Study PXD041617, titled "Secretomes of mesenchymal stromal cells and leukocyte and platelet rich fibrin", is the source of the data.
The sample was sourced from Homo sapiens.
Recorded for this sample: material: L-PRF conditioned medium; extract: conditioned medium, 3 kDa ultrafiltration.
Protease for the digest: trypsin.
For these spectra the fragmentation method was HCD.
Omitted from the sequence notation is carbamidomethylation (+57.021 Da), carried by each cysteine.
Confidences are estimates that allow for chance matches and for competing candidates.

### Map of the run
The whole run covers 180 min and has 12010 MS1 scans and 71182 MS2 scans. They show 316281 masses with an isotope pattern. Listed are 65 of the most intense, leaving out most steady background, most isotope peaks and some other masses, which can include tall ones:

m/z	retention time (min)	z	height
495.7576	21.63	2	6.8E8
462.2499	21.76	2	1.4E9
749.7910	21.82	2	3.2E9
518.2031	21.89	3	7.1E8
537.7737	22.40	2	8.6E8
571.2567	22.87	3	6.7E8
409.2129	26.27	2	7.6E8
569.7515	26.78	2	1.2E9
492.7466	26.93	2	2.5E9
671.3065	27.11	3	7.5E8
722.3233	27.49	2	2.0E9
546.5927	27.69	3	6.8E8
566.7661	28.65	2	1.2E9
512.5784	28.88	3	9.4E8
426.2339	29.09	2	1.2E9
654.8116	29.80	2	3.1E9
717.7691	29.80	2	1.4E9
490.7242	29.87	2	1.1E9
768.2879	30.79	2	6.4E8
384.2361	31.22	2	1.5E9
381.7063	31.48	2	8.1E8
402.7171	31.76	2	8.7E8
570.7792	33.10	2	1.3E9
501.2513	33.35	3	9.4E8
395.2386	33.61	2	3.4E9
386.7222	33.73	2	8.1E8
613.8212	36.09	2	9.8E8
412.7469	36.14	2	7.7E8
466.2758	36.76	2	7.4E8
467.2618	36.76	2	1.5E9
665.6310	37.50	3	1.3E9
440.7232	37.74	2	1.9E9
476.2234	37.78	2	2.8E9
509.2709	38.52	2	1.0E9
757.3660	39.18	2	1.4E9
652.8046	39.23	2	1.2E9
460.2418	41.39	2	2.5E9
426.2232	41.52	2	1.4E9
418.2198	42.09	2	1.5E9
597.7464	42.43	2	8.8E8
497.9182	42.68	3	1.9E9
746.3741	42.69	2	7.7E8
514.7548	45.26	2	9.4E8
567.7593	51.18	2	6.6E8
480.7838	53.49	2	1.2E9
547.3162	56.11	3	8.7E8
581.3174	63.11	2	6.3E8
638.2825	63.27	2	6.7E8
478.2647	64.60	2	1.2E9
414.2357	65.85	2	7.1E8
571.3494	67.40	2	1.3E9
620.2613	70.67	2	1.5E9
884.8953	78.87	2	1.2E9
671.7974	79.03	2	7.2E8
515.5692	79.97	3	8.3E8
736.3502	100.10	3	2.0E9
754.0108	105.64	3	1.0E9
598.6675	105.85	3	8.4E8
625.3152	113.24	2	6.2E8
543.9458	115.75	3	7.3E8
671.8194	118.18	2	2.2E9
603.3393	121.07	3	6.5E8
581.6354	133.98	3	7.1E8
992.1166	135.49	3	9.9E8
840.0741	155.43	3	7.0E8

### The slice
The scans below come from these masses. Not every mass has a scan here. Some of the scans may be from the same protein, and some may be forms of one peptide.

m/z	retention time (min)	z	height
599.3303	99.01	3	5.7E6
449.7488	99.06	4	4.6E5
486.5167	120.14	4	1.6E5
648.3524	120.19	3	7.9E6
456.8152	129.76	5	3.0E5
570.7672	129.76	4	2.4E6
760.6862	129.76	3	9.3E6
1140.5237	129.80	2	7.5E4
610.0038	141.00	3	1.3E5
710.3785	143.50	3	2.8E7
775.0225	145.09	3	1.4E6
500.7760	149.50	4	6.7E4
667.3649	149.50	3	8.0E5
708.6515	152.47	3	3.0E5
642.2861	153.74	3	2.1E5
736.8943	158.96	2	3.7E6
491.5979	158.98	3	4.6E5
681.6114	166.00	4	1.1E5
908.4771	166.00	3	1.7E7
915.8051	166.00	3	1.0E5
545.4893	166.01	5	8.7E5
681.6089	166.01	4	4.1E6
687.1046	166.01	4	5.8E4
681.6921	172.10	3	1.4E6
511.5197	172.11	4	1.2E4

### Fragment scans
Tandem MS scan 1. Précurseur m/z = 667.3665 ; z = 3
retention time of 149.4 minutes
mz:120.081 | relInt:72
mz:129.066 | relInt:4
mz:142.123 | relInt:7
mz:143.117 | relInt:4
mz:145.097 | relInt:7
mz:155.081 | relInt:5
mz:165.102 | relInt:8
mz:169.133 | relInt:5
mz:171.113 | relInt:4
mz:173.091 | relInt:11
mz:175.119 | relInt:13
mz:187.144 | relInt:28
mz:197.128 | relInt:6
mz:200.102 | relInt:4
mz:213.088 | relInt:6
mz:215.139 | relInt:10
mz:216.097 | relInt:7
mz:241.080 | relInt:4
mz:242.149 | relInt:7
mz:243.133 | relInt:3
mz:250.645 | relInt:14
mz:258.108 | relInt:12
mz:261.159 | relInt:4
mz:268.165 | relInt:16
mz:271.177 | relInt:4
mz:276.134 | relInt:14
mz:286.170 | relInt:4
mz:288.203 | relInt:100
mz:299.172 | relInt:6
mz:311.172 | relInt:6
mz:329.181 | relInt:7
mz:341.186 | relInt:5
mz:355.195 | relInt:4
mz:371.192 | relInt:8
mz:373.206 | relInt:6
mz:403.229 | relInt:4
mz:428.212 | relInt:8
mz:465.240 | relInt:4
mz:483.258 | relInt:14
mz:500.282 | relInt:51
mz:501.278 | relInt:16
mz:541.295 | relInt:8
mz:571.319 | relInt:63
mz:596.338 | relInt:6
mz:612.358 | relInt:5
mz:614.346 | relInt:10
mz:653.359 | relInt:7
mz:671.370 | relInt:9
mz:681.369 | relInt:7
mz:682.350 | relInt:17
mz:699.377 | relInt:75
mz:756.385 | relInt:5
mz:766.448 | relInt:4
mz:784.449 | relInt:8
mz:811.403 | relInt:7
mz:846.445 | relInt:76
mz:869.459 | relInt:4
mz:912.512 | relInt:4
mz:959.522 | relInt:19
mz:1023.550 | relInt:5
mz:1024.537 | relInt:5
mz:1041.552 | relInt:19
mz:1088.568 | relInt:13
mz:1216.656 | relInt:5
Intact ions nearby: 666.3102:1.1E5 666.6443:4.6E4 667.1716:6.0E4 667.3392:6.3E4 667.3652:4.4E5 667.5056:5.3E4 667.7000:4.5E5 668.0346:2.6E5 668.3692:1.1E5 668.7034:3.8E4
Peak identities:
175.119 → y(1) +R
288.203 → y(2) +L
403.229 → y(3) +D
500.282 → y(4) +P
250.645 → y(4)(2+)
571.319 → y(5) +A
699.377 → y(6) +Q
846.445 → y(7) +F
959.522 → y(8) +L
1088.568 → y(9) +E
173.091 → b(2) +AT
373.206 → b(4) +LS
614.346 → b(6) +QL
671.370 → b(7) +G
784.449 → b(8) +L
912.512 → b(9) +Q
1041.552 → b(10) +E
271.177 → y(2)-NH3
681.369 → y(6)-H2O
682.350 → y(6)-NH3
341.186 → y(6)-H2O(2+)
155.081 → b(2)-H2O
268.165 → b(3)-H2O
355.195 → b(4)-H2O
483.258 → b(5)-H2O
596.338 → b(6)-H2O
653.359 → b(7)-H2O
766.448 → b(8)-H2O
1023.550 → b(10)-H2O
1024.537 → b(10)-NH3
145.097 → a(2)
143.117 → internal LG-CO
171.113 → internal LG
187.144 → internal TL-CO
197.128 → internal TL-H2O
200.102 → internal QA
213.088 → internal PD
215.139 → internal TL
216.097 → internal SQ
242.149 → internal QL
243.133 → internal EL
258.108 → internal QE
261.159 → internal LF
276.134 → internal FQ
299.172 → internal QLG
311.172 → internal LSQ-H2O
329.181 → internal LSQ
371.192 → internal LQE
428.212 → internal GLQE
120.081 → imm(F)
Best candidate: ATLSQLGLQELFQAPDLR
Conf.: 99%

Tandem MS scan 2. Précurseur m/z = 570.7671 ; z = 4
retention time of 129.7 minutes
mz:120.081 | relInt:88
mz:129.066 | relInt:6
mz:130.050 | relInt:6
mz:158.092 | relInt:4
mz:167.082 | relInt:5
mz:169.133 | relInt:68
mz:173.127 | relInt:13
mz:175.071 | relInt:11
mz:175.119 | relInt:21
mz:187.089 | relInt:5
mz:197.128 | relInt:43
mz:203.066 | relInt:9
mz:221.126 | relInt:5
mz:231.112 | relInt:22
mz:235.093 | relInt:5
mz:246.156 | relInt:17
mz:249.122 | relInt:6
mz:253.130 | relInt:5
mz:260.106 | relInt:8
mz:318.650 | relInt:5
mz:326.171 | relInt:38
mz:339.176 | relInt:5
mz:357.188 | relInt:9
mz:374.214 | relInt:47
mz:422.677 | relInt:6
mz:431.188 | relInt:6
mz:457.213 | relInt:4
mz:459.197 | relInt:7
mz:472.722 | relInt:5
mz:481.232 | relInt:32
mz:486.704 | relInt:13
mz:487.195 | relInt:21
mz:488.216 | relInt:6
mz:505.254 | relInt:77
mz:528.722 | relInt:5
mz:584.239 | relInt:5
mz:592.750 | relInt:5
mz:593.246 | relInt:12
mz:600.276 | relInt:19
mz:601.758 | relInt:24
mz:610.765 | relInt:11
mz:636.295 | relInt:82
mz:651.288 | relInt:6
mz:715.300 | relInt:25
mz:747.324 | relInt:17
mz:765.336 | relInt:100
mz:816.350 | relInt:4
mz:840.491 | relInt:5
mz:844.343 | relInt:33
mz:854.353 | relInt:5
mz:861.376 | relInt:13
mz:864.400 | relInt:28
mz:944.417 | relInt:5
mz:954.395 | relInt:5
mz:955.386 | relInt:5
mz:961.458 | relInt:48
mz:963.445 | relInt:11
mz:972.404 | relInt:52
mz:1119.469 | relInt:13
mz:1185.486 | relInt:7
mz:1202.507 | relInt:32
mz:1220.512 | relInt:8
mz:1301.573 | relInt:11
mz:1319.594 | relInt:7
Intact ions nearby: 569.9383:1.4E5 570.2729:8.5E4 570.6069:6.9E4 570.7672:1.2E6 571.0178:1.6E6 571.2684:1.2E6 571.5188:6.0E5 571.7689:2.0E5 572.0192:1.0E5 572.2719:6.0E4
Peak identities:
175.119 → y(1) +R
246.156 → y(2) +A
374.214 → y(3) +Q
505.254 → y(4) +M
253.130 → y(4)(2+)
636.295 → y(5) +M
318.650 → y(5)(2+)
765.336 → y(6) +E
864.400 → y(7) +V
961.458 → y(8) +P
481.232 → y(8)(2+)
203.066 → b(2) +DS
487.195 → b(4) +FH
600.276 → b(5) +L
715.300 → b(6) +D
844.343 → b(7) +E
422.677 → b(7)(2+)
972.404 → b(8) +Q
486.704 → b(8)(2+)
1119.469 → b(9) +F
1220.512 → b(10) +T
610.765 → b(10)(2+)
1319.594 → b(11) +V
158.092 → y(1)-NH3
357.188 → y(3)-NH3
747.324 → y(6)-H2O
472.722 → y(8)-NH3(2+)
235.093 → b(4)-H2O(2+)
954.395 → b(8)-H2O
955.386 → b(8)-NH3
1202.507 → b(10)-H2O
601.758 → b(10)-H2O(2+)
1301.573 → b(11)-H2O
651.288 → b(11)-H2O(2+)
175.071 → a(2)
459.197 → a(4)
816.350 → a(7)
169.133 → internal VP-CO
197.128 → internal VP
221.126 → internal FT-CO
231.112 → internal FT-H2O
249.122 → internal FT
260.106 → internal MQ
326.171 → internal PVE
457.213 → internal PVEM
120.081 → imm(F)
Best candidate: DSFHLDEQFTVPVEMMQAR
Conf.: 99%

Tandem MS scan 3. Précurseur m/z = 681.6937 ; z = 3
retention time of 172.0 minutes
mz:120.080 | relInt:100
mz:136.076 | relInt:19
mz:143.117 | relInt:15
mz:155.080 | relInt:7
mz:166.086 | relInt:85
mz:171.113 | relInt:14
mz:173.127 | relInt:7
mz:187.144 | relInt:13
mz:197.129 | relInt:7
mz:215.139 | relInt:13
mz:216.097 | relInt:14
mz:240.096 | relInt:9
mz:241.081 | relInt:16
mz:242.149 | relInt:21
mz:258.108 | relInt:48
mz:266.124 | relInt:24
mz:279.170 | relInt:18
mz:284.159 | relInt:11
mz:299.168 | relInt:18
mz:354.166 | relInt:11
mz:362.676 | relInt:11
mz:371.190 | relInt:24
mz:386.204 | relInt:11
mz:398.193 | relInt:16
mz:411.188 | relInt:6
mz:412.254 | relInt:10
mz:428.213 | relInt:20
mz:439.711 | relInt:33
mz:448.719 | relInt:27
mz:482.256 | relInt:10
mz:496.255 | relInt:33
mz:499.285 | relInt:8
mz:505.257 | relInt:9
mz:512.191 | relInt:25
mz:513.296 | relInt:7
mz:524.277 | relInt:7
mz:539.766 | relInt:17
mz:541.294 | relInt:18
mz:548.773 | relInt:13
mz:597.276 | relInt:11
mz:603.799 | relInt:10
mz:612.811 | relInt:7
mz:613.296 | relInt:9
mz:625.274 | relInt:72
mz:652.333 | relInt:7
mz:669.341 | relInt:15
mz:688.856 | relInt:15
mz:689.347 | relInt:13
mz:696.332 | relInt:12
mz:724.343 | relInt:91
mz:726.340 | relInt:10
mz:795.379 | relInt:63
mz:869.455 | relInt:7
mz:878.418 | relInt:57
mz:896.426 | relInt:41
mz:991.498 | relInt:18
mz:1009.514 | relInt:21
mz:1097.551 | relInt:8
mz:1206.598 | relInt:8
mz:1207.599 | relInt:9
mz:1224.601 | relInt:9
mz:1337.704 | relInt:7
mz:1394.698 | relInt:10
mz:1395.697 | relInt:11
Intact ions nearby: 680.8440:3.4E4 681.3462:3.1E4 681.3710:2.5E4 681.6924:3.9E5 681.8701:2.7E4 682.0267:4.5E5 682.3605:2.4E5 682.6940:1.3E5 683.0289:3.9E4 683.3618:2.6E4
Peak identities:
166.086 → y(1) +F
279.170 → y(2) +L
266.124 → b(2) +HQ
512.191 → b(4) +MD
625.274 → b(5) +L
724.343 → b(6) +V
362.676 → b(6)(2+)
795.379 → b(7) +A
398.193 → b(7)(2+)
896.426 → b(8) +T
448.719 → b(8)(2+)
1009.514 → b(9) +L
505.257 → b(9)(2+)
548.773 → b(10)(2+) +S
1224.601 → b(11) +Q
612.811 → b(11)(2+)
669.341 → b(12)(2+) +L
1394.698 → b(13) +G
689.347 → y(6)-NH3
354.166 → b(6)-NH3(2+)
878.418 → b(8)-H2O
439.711 → b(8)-H2O(2+)
991.498 → b(9)-H2O
496.255 → b(9)-H2O(2+)
539.766 → b(10)-H2O(2+)
1206.598 → b(11)-H2O
603.799 → b(11)-H2O(2+)
688.856 → b(13)-H2O(2+)
597.276 → a(5)
143.117 → internal VA-CO
171.113 → internal VA
187.144 → internal TL-CO
197.129 → internal TL-H2O
215.139 → internal TL
216.097 → internal SQ
240.096 → internal QE-H2O
242.149 → internal QL
258.108 → internal QE
299.168 → internal QLG
371.190 → internal LQE
386.204 → internal SQLG
412.254 → internal QLGL
428.213 → internal GLQE
120.080 → imm(F)
1207.599 → b(11)-H2O M+1
1395.697 → b(13) M+1
Best candidate: HQMDLVATLSQLGLQELF
Conf.: 99%

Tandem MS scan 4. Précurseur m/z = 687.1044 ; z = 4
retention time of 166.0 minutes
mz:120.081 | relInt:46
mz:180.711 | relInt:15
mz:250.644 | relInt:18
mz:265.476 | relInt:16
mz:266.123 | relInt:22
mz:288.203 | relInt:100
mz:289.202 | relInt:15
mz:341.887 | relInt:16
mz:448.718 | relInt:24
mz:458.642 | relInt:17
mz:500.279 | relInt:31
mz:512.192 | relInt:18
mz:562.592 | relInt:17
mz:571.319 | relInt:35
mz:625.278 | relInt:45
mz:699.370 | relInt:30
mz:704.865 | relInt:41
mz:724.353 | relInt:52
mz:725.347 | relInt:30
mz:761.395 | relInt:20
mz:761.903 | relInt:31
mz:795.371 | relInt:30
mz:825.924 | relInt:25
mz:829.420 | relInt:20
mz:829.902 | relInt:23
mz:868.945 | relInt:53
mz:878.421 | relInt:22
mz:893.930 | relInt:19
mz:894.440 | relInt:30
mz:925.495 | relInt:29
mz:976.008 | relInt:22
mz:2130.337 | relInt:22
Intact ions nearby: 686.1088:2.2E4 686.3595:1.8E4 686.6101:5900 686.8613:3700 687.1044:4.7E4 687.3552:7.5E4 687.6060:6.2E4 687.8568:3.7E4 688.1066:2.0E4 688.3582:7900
Against scan 3, the neutral mass is about 702.33 Da heavier. The peaks in common include scan 3's b(2), b(4), b(5), b(6), b(7) and b(8)(2+).
Peak identities:
288.203 → y(2) +LR
500.279 → y(4) +PD
250.644 → y(4)(2+)
571.319 → y(5) +A
699.370 → y(6) +Q
704.865 → y(12)(2+)
761.395 → y(13)(2+) +L
868.945 → y(15)(2+) +SQ
925.495 → y(16)(2+) +L
976.008 → y(17)(2+) +T
266.123 → b(2) +HQ
512.192 → b(4) +MD
625.278 → b(5) +L
724.353 → b(6) +V
795.371 → b(7) +A
448.718 → b(8)(2+) +T
893.930 → b(16)(2+)
829.420 → y(7)-NH3
878.421 → b(8)-H2O
120.081 → imm(F)
894.440 → b(16)(2+) M+1
Best candidate: HQMDLVATLSQLGLQELFQAPDLR + a sodium ion in place of a proton (+21.982 Da) (site open)
Conf.: 90%

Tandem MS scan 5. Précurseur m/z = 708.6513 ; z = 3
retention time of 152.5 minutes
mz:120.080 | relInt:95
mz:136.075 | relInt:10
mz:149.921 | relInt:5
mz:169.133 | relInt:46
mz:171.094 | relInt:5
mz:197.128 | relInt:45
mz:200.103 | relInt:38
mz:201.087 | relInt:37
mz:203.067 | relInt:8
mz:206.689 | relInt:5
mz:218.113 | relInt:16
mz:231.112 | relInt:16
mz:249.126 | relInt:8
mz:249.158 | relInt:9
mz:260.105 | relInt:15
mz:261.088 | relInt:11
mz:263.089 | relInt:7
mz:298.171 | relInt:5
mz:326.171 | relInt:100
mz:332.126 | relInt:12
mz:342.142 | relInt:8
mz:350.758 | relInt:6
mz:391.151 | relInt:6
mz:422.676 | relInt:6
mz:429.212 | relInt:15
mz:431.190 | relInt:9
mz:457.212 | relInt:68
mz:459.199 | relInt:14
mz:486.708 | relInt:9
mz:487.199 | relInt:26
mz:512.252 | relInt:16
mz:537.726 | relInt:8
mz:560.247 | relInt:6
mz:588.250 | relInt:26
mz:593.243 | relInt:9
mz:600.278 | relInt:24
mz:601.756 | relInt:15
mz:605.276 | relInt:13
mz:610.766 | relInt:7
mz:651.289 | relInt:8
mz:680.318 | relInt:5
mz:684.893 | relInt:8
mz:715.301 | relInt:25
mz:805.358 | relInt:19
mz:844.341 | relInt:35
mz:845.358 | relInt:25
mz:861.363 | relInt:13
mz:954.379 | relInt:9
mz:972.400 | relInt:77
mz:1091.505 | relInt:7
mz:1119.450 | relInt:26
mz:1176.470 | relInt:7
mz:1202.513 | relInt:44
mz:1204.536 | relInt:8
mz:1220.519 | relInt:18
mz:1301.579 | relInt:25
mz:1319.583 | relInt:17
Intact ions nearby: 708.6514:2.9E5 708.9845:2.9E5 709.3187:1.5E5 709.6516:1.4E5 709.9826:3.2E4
Against scan 2, this peptide measures about 156.11 Da lighter. Recurring here: that scan's b(6), b(7), b(7)(2+), b(8), b(8)(2+), b(10), b(10)(2+) and b(11). Shifted by that mass: scan 2's y(3) to 218.113 (y(2) here), y(8) to 805.358 (y(7) here).
Peak identities:
218.113 → y(2) +QA
805.358 → y(7)
203.067 → b(2) +DS
487.199 → b(4) +FH
600.278 → b(5) +L
715.301 → b(6) +D
844.341 → b(7) +E
422.676 → b(7)(2+)
972.400 → b(8) +Q
486.708 → b(8)(2+)
560.247 → b(9)(2+) +F
1220.519 → b(10) +T
610.766 → b(10)(2+)
1319.583 → b(11) +V
200.103 → y(2)-H2O
201.087 → y(2)-NH3
332.126 → b(3)-H2O
954.379 → b(8)-H2O
1202.513 → b(10)-H2O
601.756 → b(10)-H2O(2+)
1301.579 → b(11)-H2O
651.289 → b(11)-H2O(2+)
459.199 → a(4)
169.133 → internal VP-CO
197.128 → internal VP
260.105 → internal MQ
261.088 → internal EM
263.089 → internal MM
326.171 → internal PVE
457.212 → internal PVEM
588.250 → internal PVEMM
120.080 → imm(F)
Best candidate: DSFHLDEQFTVPVEMMQA
Conf.: 99%

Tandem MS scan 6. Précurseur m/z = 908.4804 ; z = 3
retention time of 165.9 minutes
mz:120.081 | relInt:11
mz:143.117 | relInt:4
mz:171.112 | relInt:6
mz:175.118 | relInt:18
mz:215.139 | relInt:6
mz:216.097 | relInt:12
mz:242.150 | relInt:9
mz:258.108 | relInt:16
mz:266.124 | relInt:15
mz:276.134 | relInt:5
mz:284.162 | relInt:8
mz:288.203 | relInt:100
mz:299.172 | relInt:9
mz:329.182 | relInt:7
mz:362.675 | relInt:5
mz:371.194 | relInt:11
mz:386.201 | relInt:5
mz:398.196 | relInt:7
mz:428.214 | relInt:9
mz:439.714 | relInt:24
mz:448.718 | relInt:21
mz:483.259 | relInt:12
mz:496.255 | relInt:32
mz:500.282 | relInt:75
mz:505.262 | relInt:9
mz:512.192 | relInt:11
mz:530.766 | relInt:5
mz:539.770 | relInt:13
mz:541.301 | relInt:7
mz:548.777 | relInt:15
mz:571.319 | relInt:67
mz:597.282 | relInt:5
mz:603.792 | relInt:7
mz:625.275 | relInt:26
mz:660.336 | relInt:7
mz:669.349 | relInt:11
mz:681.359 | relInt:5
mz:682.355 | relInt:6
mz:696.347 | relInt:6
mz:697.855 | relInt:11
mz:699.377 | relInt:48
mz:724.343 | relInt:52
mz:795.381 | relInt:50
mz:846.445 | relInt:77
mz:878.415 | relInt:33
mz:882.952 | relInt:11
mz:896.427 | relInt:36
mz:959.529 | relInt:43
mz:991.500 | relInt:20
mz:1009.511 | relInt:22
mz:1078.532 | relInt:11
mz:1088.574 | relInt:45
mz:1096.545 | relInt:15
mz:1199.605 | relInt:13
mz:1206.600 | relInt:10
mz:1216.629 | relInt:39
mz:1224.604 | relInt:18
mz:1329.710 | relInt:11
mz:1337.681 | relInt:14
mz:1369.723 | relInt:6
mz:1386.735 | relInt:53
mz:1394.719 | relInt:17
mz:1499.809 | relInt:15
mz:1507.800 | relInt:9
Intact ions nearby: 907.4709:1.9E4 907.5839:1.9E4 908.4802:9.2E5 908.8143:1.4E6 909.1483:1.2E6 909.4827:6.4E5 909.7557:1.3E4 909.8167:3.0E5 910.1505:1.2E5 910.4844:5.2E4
Against scan 4, the neutral mass is about 21.97 Da lighter. Recurring here: scan 4's b(5), b(6), b(7), b(8)(2+), y(2), y(4), y(5) and y(6). Shifted by that mass, divided by the ion's charge: scan 4's b(16)(2+) to 882.952.
Peak identities:
175.118 → y(1) +R
288.203 → y(2) +L
500.282 → y(4) +PD
571.319 → y(5) +A
699.377 → y(6) +Q
846.445 → y(7) +F
959.529 → y(8) +L
1088.574 → y(9) +E
1216.629 → y(10) +Q
1329.710 → y(11) +L
1386.735 → y(12) +G
1499.809 → y(13) +L
266.124 → b(2) +HQ
512.192 → b(4) +MD
625.275 → b(5) +L
724.343 → b(6) +V
362.675 → b(6)(2+)
795.381 → b(7) +A
398.196 → b(7)(2+)
896.427 → b(8) +T
448.718 → b(8)(2+)
1009.511 → b(9) +L
505.262 → b(9)(2+)
1096.545 → b(10) +S
548.777 → b(10)(2+)
1224.604 → b(11) +Q
1337.681 → b(12) +L
669.349 → b(12)(2+)
1394.719 → b(13) +G
697.855 → b(13)(2+)
1507.800 → b(14) +L
882.952 → b(16)(2+) +QE
386.201 → y(3)-NH3
483.259 → y(4)-NH3
682.355 → y(6)-NH3
1199.605 → y(10)-NH3
878.415 → b(8)-H2O
439.714 → b(8)-H2O(2+)
991.500 → b(9)-H2O
496.255 → b(9)-H2O(2+)
1078.532 → b(10)-H2O
539.770 → b(10)-H2O(2+)
1206.600 → b(11)-H2O
660.336 → b(12)-H2O(2+)
597.282 → a(5)
696.347 → a(6)
143.117 → internal VA-CO
171.112 → internal VA
215.139 → internal TL
216.097 → internal SQ
242.150 → internal QL
258.108 → internal QE
276.134 → internal FQ
299.172 → internal QLG
329.182 → internal LSQ
371.194 → internal LQE
428.214 → internal GLQE
120.081 → imm(F)
Best candidate: HQMDLVATLSQLGLQELFQAPDLR
Conf.: 99%

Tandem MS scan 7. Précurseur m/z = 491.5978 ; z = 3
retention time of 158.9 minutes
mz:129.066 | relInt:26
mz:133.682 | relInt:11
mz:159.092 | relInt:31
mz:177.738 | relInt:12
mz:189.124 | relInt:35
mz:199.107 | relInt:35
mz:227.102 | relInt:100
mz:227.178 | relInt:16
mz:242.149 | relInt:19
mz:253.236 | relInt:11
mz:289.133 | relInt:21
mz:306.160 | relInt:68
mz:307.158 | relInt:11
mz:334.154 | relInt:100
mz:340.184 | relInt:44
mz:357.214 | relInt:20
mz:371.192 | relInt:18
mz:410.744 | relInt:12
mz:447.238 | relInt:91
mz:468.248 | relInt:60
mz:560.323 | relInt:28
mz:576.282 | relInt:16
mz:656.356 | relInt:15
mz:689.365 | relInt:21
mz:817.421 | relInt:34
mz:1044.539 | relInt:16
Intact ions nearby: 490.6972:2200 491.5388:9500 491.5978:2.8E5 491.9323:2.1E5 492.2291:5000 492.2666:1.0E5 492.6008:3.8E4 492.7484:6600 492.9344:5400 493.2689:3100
Peak identities:
189.124 → y(2) +VA
656.356 → y(6)
334.154 → b(2) +WF
447.238 → b(3) +L
560.323 → b(4) +L
689.365 → b(5) +E
817.421 → b(6) +Q
306.160 → a(2)
199.107 → internal PE-CO
227.102 → internal PE
242.149 → internal IQ
340.184 → internal PEI
371.192 → internal LEQ
468.248 → internal LEQP
159.092 → imm(W)
Best candidate: WFLLEQPEIQVA
Conf.: 99%

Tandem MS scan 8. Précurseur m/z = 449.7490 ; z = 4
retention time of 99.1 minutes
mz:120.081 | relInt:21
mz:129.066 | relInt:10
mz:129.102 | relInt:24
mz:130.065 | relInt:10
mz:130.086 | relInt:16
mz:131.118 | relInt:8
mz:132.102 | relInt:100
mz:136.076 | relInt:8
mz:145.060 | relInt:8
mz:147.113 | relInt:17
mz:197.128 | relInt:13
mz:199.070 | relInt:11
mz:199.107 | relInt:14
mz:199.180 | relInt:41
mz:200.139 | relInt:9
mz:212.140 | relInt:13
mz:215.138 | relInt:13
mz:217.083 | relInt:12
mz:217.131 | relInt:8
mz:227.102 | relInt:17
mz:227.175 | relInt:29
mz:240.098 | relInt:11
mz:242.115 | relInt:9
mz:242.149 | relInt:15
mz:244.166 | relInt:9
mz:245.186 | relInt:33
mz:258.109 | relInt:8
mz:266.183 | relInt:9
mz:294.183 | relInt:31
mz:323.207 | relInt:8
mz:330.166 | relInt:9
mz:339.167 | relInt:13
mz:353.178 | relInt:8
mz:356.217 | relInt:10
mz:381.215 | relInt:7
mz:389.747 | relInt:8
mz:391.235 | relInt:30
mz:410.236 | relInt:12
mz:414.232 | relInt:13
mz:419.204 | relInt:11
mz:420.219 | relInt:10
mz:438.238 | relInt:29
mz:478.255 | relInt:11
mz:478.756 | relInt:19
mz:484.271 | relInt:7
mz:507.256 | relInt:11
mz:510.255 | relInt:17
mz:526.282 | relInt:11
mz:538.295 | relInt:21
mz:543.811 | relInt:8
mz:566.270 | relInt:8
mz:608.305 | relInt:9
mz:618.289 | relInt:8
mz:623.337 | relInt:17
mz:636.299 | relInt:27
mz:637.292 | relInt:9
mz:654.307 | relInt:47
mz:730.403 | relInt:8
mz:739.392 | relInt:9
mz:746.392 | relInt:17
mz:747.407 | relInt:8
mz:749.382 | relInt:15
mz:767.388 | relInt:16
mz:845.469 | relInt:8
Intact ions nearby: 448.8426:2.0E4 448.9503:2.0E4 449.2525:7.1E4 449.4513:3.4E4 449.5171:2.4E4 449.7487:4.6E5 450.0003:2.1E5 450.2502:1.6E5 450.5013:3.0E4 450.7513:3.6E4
Peak identities:
147.113 → y(1) +K
294.183 → y(2) +F
391.235 → y(3) +P
538.295 → y(4) +F
746.392 → y(6) +AH
845.469 → y(7) +V
543.811 → y(9)(2+) +IQ
438.238 → y(11)(3+) +PE
227.175 → b(2) +LL
356.217 → b(3) +E
484.271 → b(4) +Q
129.102 → y(1)-H2O
130.086 → y(1)-NH3
478.756 → y(8)-NH3(2+)
199.180 → a(2)
120.081 → imm(F)
Best candidate: LLEQPEIQVAHFPFK
Conf.: 99%

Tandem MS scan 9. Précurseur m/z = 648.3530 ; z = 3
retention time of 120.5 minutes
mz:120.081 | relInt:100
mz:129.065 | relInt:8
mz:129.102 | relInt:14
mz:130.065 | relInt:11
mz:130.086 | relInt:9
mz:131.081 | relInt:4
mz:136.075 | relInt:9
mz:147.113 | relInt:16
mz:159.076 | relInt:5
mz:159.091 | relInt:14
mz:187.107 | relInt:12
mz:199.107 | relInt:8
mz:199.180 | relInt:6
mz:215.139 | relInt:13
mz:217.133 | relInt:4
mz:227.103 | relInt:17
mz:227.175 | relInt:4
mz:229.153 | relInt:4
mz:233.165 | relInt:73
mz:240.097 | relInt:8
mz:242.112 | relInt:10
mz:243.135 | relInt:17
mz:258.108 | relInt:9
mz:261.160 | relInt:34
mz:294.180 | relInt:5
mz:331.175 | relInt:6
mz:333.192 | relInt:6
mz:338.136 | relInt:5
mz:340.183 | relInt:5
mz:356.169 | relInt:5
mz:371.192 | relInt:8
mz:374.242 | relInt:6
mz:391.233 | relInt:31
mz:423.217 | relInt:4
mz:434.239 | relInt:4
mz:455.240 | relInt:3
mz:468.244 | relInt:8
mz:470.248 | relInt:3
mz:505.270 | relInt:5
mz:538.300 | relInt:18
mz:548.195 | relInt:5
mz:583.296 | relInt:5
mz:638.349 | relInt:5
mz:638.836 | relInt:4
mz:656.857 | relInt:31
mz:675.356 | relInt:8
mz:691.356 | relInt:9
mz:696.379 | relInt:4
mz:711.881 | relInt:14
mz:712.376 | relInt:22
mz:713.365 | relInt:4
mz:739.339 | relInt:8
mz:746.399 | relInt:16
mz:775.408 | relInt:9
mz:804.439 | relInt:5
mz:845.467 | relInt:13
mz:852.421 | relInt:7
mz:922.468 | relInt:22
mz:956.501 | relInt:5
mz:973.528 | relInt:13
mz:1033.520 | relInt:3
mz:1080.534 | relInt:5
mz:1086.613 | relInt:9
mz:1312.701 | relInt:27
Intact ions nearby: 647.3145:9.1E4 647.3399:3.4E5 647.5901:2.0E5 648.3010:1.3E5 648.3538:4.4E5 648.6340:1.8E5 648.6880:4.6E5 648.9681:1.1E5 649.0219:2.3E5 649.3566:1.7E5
Relative to scan 8, the neutral mass is about 147.07 Da heavier. Shared peaks include scan 8's y(1), y(2), y(3), y(4), y(6) and y(7). Shifted by that mass: scan 8's b(2) to 374.242 (b(3) here).
Peak identities:
147.113 → y(1) +K
294.180 → y(2) +F
391.233 → y(3) +P
538.300 → y(4) +F
675.356 → y(5) +H
746.399 → y(6) +A
845.467 → y(7) +V
973.528 → y(8) +Q
1086.613 → y(9) +I
1312.701 → y(11) +PE
656.857 → y(11)(2+)
261.160 → b(2) +FL
374.242 → b(3) +L
129.102 → y(1)-H2O
130.086 → y(1)-NH3
956.501 → y(8)-NH3
711.881 → y(12)-H2O(2+)
712.376 → y(12)-NH3(2+)
233.165 → a(2)
199.107 → internal PE-CO
199.180 → internal LL-CO
215.139 → internal LE-CO
227.103 → internal PE
227.175 → internal LL
240.097 → internal EQ-H2O
243.135 → internal LE
258.108 → internal EQ
356.169 → internal AHF
371.192 → internal LEQ
455.240 → internal VAHF
468.244 → internal LEQP
638.349 → internal PEIQVA
120.081 → imm(F)
Best candidate: FLLEQPEIQVAHFPFK
Conf.: 99%

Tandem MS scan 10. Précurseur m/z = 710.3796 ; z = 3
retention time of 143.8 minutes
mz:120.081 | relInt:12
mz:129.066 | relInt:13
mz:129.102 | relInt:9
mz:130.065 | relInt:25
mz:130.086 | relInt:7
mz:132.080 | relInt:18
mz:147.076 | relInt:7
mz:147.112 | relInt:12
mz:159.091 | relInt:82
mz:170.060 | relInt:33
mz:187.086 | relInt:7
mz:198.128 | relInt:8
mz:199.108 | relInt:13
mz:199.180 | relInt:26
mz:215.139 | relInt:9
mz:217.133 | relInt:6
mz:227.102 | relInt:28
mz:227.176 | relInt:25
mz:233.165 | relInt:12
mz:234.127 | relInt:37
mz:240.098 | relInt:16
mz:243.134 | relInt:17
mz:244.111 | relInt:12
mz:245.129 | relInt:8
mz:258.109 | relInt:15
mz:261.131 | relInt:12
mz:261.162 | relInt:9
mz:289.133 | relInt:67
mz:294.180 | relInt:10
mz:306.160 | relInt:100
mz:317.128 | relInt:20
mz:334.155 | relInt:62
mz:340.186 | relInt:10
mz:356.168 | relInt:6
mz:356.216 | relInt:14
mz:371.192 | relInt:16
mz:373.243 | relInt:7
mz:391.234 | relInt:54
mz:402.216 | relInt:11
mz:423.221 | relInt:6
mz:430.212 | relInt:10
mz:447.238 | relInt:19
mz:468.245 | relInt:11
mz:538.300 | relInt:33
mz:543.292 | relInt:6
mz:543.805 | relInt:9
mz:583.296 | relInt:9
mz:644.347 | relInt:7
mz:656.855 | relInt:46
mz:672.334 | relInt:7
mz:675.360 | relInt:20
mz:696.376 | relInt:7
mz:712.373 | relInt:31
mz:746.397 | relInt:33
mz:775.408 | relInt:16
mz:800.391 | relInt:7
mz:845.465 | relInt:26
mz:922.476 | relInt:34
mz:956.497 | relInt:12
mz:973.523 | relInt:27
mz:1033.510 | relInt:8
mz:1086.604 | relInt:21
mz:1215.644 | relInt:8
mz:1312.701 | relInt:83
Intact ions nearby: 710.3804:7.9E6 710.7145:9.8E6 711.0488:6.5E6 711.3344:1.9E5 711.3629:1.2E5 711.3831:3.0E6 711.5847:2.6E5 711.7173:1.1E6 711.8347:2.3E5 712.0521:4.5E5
Relative to scan 9, the neutral mass is about 186.08 Da heavier. Recurring here: that scan's y(4), y(5), y(6), y(7), y(8), y(9), y(11) and y(11)(2+). Moved by the same mass: that scan's b(2) to 447.238 (b(3) here).
Peak identities:
147.112 → y(1) +K
294.180 → y(2) +F
391.234 → y(3) +P
538.300 → y(4) +F
675.360 → y(5) +H
746.397 → y(6) +A
845.465 → y(7) +V
973.523 → y(8) +Q
1086.604 → y(9) +I
543.805 → y(9)(2+)
1215.644 → y(10) +E
1312.701 → y(11) +P
656.855 → y(11)(2+)
334.155 → b(2) +WF
447.238 → b(3) +L
129.102 → y(1)-H2O
130.086 → y(1)-NH3
956.497 → y(8)-NH3
712.373 → y(12)-NH3(2+)
800.391 → b(6)-NH3
306.160 → a(2)
199.108 → internal PE-CO
199.180 → internal LL-CO
215.139 → internal LE-CO
217.133 → internal FP-CO
227.102 → internal PE
227.176 → internal LL
240.098 → internal EQ-H2O
243.134 → internal LE
245.129 → internal FP
258.109 → internal EQ
340.186 → internal PEI
356.168 → internal AHF
356.216 → internal LLE
371.192 → internal LEQ
468.245 → internal LEQP
120.081 → imm(F)
159.091 → imm(W)
Best candidate: WFLLEQPEIQVAHFPFK
Conf.: 99%

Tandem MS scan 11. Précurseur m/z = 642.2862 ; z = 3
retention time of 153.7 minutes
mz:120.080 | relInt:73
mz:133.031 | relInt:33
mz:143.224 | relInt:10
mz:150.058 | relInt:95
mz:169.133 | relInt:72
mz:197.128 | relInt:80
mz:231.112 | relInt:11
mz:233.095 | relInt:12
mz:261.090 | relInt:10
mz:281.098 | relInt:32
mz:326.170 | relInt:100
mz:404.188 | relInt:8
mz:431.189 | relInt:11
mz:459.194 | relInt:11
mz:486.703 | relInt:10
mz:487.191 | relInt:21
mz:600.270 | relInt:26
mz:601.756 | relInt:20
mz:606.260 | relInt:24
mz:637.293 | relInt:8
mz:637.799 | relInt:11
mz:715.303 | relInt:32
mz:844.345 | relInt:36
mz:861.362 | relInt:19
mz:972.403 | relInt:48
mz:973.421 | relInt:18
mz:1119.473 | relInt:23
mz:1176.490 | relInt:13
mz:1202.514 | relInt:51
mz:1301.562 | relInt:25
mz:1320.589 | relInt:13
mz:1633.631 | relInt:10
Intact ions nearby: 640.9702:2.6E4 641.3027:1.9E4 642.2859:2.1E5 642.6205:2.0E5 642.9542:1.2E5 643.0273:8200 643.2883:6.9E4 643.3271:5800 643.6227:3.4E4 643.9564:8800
Compared with scan 5, the neutral mass is about 199.10 Da lighter. Recurring here: that scan's b(4), b(5), b(6), b(7), b(8) and b(8)(2+). Shifted by that mass: scan 5's y(7) to 606.260 (y(5) here).
Peak identities:
150.058 → y(1) +M
281.098 → y(2) +M
606.260 → y(5) +PVE
487.191 → b(4)
600.270 → b(5) +L
715.303 → b(6) +D
844.345 → b(7) +E
972.403 → b(8) +Q
486.703 → b(8)(2+)
1119.473 → b(9) +F
1202.514 → b(10)-H2O
601.756 → b(10)-H2O(2+)
459.194 → a(4)
169.133 → internal VP-CO
197.128 → internal VP
233.095 → internal EM-CO
261.090 → internal EM
326.170 → internal PVE
120.080 → imm(F)
Best candidate: DSFHLDEQFTVPVEMM
Conf.: 99%

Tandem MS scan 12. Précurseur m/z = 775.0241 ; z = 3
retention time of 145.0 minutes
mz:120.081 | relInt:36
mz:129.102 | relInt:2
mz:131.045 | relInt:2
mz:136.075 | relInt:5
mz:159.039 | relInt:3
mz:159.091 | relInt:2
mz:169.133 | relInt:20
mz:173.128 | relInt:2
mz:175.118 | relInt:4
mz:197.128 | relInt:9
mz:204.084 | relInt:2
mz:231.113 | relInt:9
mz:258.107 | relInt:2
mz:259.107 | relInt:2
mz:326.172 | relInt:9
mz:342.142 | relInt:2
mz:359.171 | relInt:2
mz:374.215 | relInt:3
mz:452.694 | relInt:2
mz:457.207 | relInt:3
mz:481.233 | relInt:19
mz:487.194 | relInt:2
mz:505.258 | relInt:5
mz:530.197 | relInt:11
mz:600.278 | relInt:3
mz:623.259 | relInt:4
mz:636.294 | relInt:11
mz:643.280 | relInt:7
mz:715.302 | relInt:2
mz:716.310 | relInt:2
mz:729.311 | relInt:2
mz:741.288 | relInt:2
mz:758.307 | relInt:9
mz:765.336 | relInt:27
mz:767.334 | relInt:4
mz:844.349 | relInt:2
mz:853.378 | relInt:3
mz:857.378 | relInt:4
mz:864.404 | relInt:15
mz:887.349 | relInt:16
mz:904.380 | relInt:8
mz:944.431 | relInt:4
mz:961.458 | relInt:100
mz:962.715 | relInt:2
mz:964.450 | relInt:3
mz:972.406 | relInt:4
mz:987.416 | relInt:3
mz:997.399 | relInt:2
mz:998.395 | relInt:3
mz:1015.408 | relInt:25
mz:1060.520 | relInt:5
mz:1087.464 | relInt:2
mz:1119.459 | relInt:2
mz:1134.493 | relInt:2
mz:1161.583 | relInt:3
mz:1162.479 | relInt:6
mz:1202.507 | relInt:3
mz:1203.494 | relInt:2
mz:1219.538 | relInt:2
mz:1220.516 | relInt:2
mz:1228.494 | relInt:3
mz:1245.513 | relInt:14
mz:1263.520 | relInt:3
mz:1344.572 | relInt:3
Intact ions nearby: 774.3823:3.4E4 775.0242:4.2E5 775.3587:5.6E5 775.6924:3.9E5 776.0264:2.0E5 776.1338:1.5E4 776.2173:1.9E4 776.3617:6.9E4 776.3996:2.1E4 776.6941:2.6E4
Relative to scan 2, this peptide measures about 43.01 Da heavier. Recurring here: scan 2's y(1), y(3), y(4), y(5), y(6), y(7), y(8) and y(8)(2+). Moved by the same mass: that scan's b(4) to 530.197, b(5) to 643.280, b(6) to 758.307, b(7) to 887.349, b(8) to 1015.408.
Peak identities:
175.118 → y(1) +R
374.215 → y(3) +QA
505.258 → y(4) +M
636.294 → y(5) +M
765.336 → y(6) +E
864.404 → y(7) +V
961.458 → y(8) +P
481.233 → y(8)(2+)
1060.520 → y(9) +V
1161.583 → y(10) +T
159.039 → b(1) +[Carbamyl]-D
530.197 → b(4) +SFH
643.280 → b(5) +L
758.307 → b(6) +D
887.349 → b(7) +E
1015.408 → b(8) +Q
1162.479 → b(9) +F
1263.520 → b(10) +T
944.431 → y(8)-NH3
997.399 → b(8)-H2O
1245.513 → b(10)-H2O
623.259 → b(10)-H2O(2+)
1344.572 → b(11)-H2O
131.045 → a(1)
987.416 → a(8)
169.133 → internal VP-CO
197.128 → internal VP
258.107 → internal EQ
326.172 → internal PVE
457.207 → internal PVEM
716.310 → internal PVEMMQ
120.081 → imm(F)
Best candidate: [Carbamyl]-DSFHLDEQFTVPVEMMQAR
Conf.: 85%
Alternative assignments: other [15%]

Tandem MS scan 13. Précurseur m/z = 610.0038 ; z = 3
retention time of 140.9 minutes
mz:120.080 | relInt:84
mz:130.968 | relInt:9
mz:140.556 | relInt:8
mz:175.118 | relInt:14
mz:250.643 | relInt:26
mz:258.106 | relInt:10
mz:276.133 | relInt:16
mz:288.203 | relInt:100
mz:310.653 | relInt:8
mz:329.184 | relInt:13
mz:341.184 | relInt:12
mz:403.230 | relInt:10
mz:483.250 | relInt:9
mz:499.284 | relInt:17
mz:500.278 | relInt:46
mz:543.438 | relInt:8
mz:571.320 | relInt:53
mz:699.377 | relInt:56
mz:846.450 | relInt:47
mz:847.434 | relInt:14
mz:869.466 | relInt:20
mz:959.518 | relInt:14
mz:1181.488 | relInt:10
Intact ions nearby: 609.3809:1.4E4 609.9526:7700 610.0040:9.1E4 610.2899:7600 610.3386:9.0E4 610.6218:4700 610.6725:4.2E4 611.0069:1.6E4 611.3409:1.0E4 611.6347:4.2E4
Relative to scan 1, this peptide measures about 172.09 Da lighter. The peaks in common include that scan's y(2), y(3), y(4), y(4)(2+), y(5), y(6), y(7) and y(8). Moved by the same mass: that scan's b(7) to 499.284 (b(5) here), b(10) to 869.466 (b(8) here).
Peak identities:
175.118 → y(1) +R
288.203 → y(2) +L
403.230 → y(3) +D
500.278 → y(4) +P
250.643 → y(4)(2+)
571.320 → y(5) +A
699.377 → y(6) +Q
846.450 → y(7) +F
959.518 → y(8) +L
329.184 → b(3) +LSQ
499.284 → b(5) +LG
869.466 → b(8) +LQE
483.250 → y(4)-NH3
341.184 → y(6)-H2O(2+)
258.106 → internal QE
276.133 → internal FQ
120.080 → imm(F)
Best candidate: LSQLGLQELFQAPDLR
Conf.: 99%

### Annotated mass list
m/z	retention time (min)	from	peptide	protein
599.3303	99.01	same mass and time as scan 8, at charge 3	LLEQPEIQVAHFPFK	SERPINF2
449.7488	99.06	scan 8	LLEQPEIQVAHFPFK	SERPINF2
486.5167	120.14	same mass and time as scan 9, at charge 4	FLLEQPEIQVAHFPFK	SERPINF2
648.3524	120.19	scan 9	FLLEQPEIQVAHFPFK	SERPINF2
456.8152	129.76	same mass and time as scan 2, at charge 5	DSFHLDEQFTVPVEMMQAR	SERPINF2
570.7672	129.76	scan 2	DSFHLDEQFTVPVEMMQAR	SERPINF2
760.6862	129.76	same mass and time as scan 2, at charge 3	DSFHLDEQFTVPVEMMQAR	SERPINF2
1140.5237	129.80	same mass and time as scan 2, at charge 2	DSFHLDEQFTVPVEMMQAR	SERPINF2
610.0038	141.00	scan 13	LSQLGLQELFQAPDLR	SERPINF2
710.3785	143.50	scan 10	WFLLEQPEIQVAHFPFK	SERPINF2
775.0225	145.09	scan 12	[Carbamyl]-DSFHLDEQFTVPVEMMQAR	SERPINF2
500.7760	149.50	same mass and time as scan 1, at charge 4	ATLSQLGLQELFQAPDLR	SERPINF2
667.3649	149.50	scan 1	ATLSQLGLQELFQAPDLR	SERPINF2
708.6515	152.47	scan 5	DSFHLDEQFTVPVEMMQA	SERPINF2
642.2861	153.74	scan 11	DSFHLDEQFTVPVEMM	SERPINF2
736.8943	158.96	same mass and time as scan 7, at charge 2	WFLLEQPEIQVA	SERPINF2
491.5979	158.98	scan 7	WFLLEQPEIQVA	SERPINF2
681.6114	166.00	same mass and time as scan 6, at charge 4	HQMDLVATLSQLGLQELFQAPDLR	SERPINF2
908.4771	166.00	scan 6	HQMDLVATLSQLGLQELFQAPDLR	SERPINF2
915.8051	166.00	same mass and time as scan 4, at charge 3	HQMDLVATLSQLGLQELFQAPDLR plus a sodium ion in place of a proton (+21.982 Da), site not determined	SERPINF2
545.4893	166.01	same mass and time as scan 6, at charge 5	HQMDLVATLSQLGLQELFQAPDLR	SERPINF2
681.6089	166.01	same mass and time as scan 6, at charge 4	HQMDLVATLSQLGLQELFQAPDLR	SERPINF2
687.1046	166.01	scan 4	HQMDLVATLSQLGLQELFQAPDLR + a sodium ion in place of a proton (+21.982 Da) (site open)	SERPINF2
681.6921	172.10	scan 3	HQMDLVATLSQLGLQELF	SERPINF2
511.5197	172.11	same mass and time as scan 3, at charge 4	HQMDLVATLSQLGLQELF	SERPINF2

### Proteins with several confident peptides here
- Scans 1, 2, 3, 4, 5, 6, 7, 8, 9, 10, 11, 12 and 13: 11 peptides of Alpha-2-antiplasmin (SERPINF2, P08697). These scans cover residues 253-271, 277-293 and 343-366 of its 491 residues.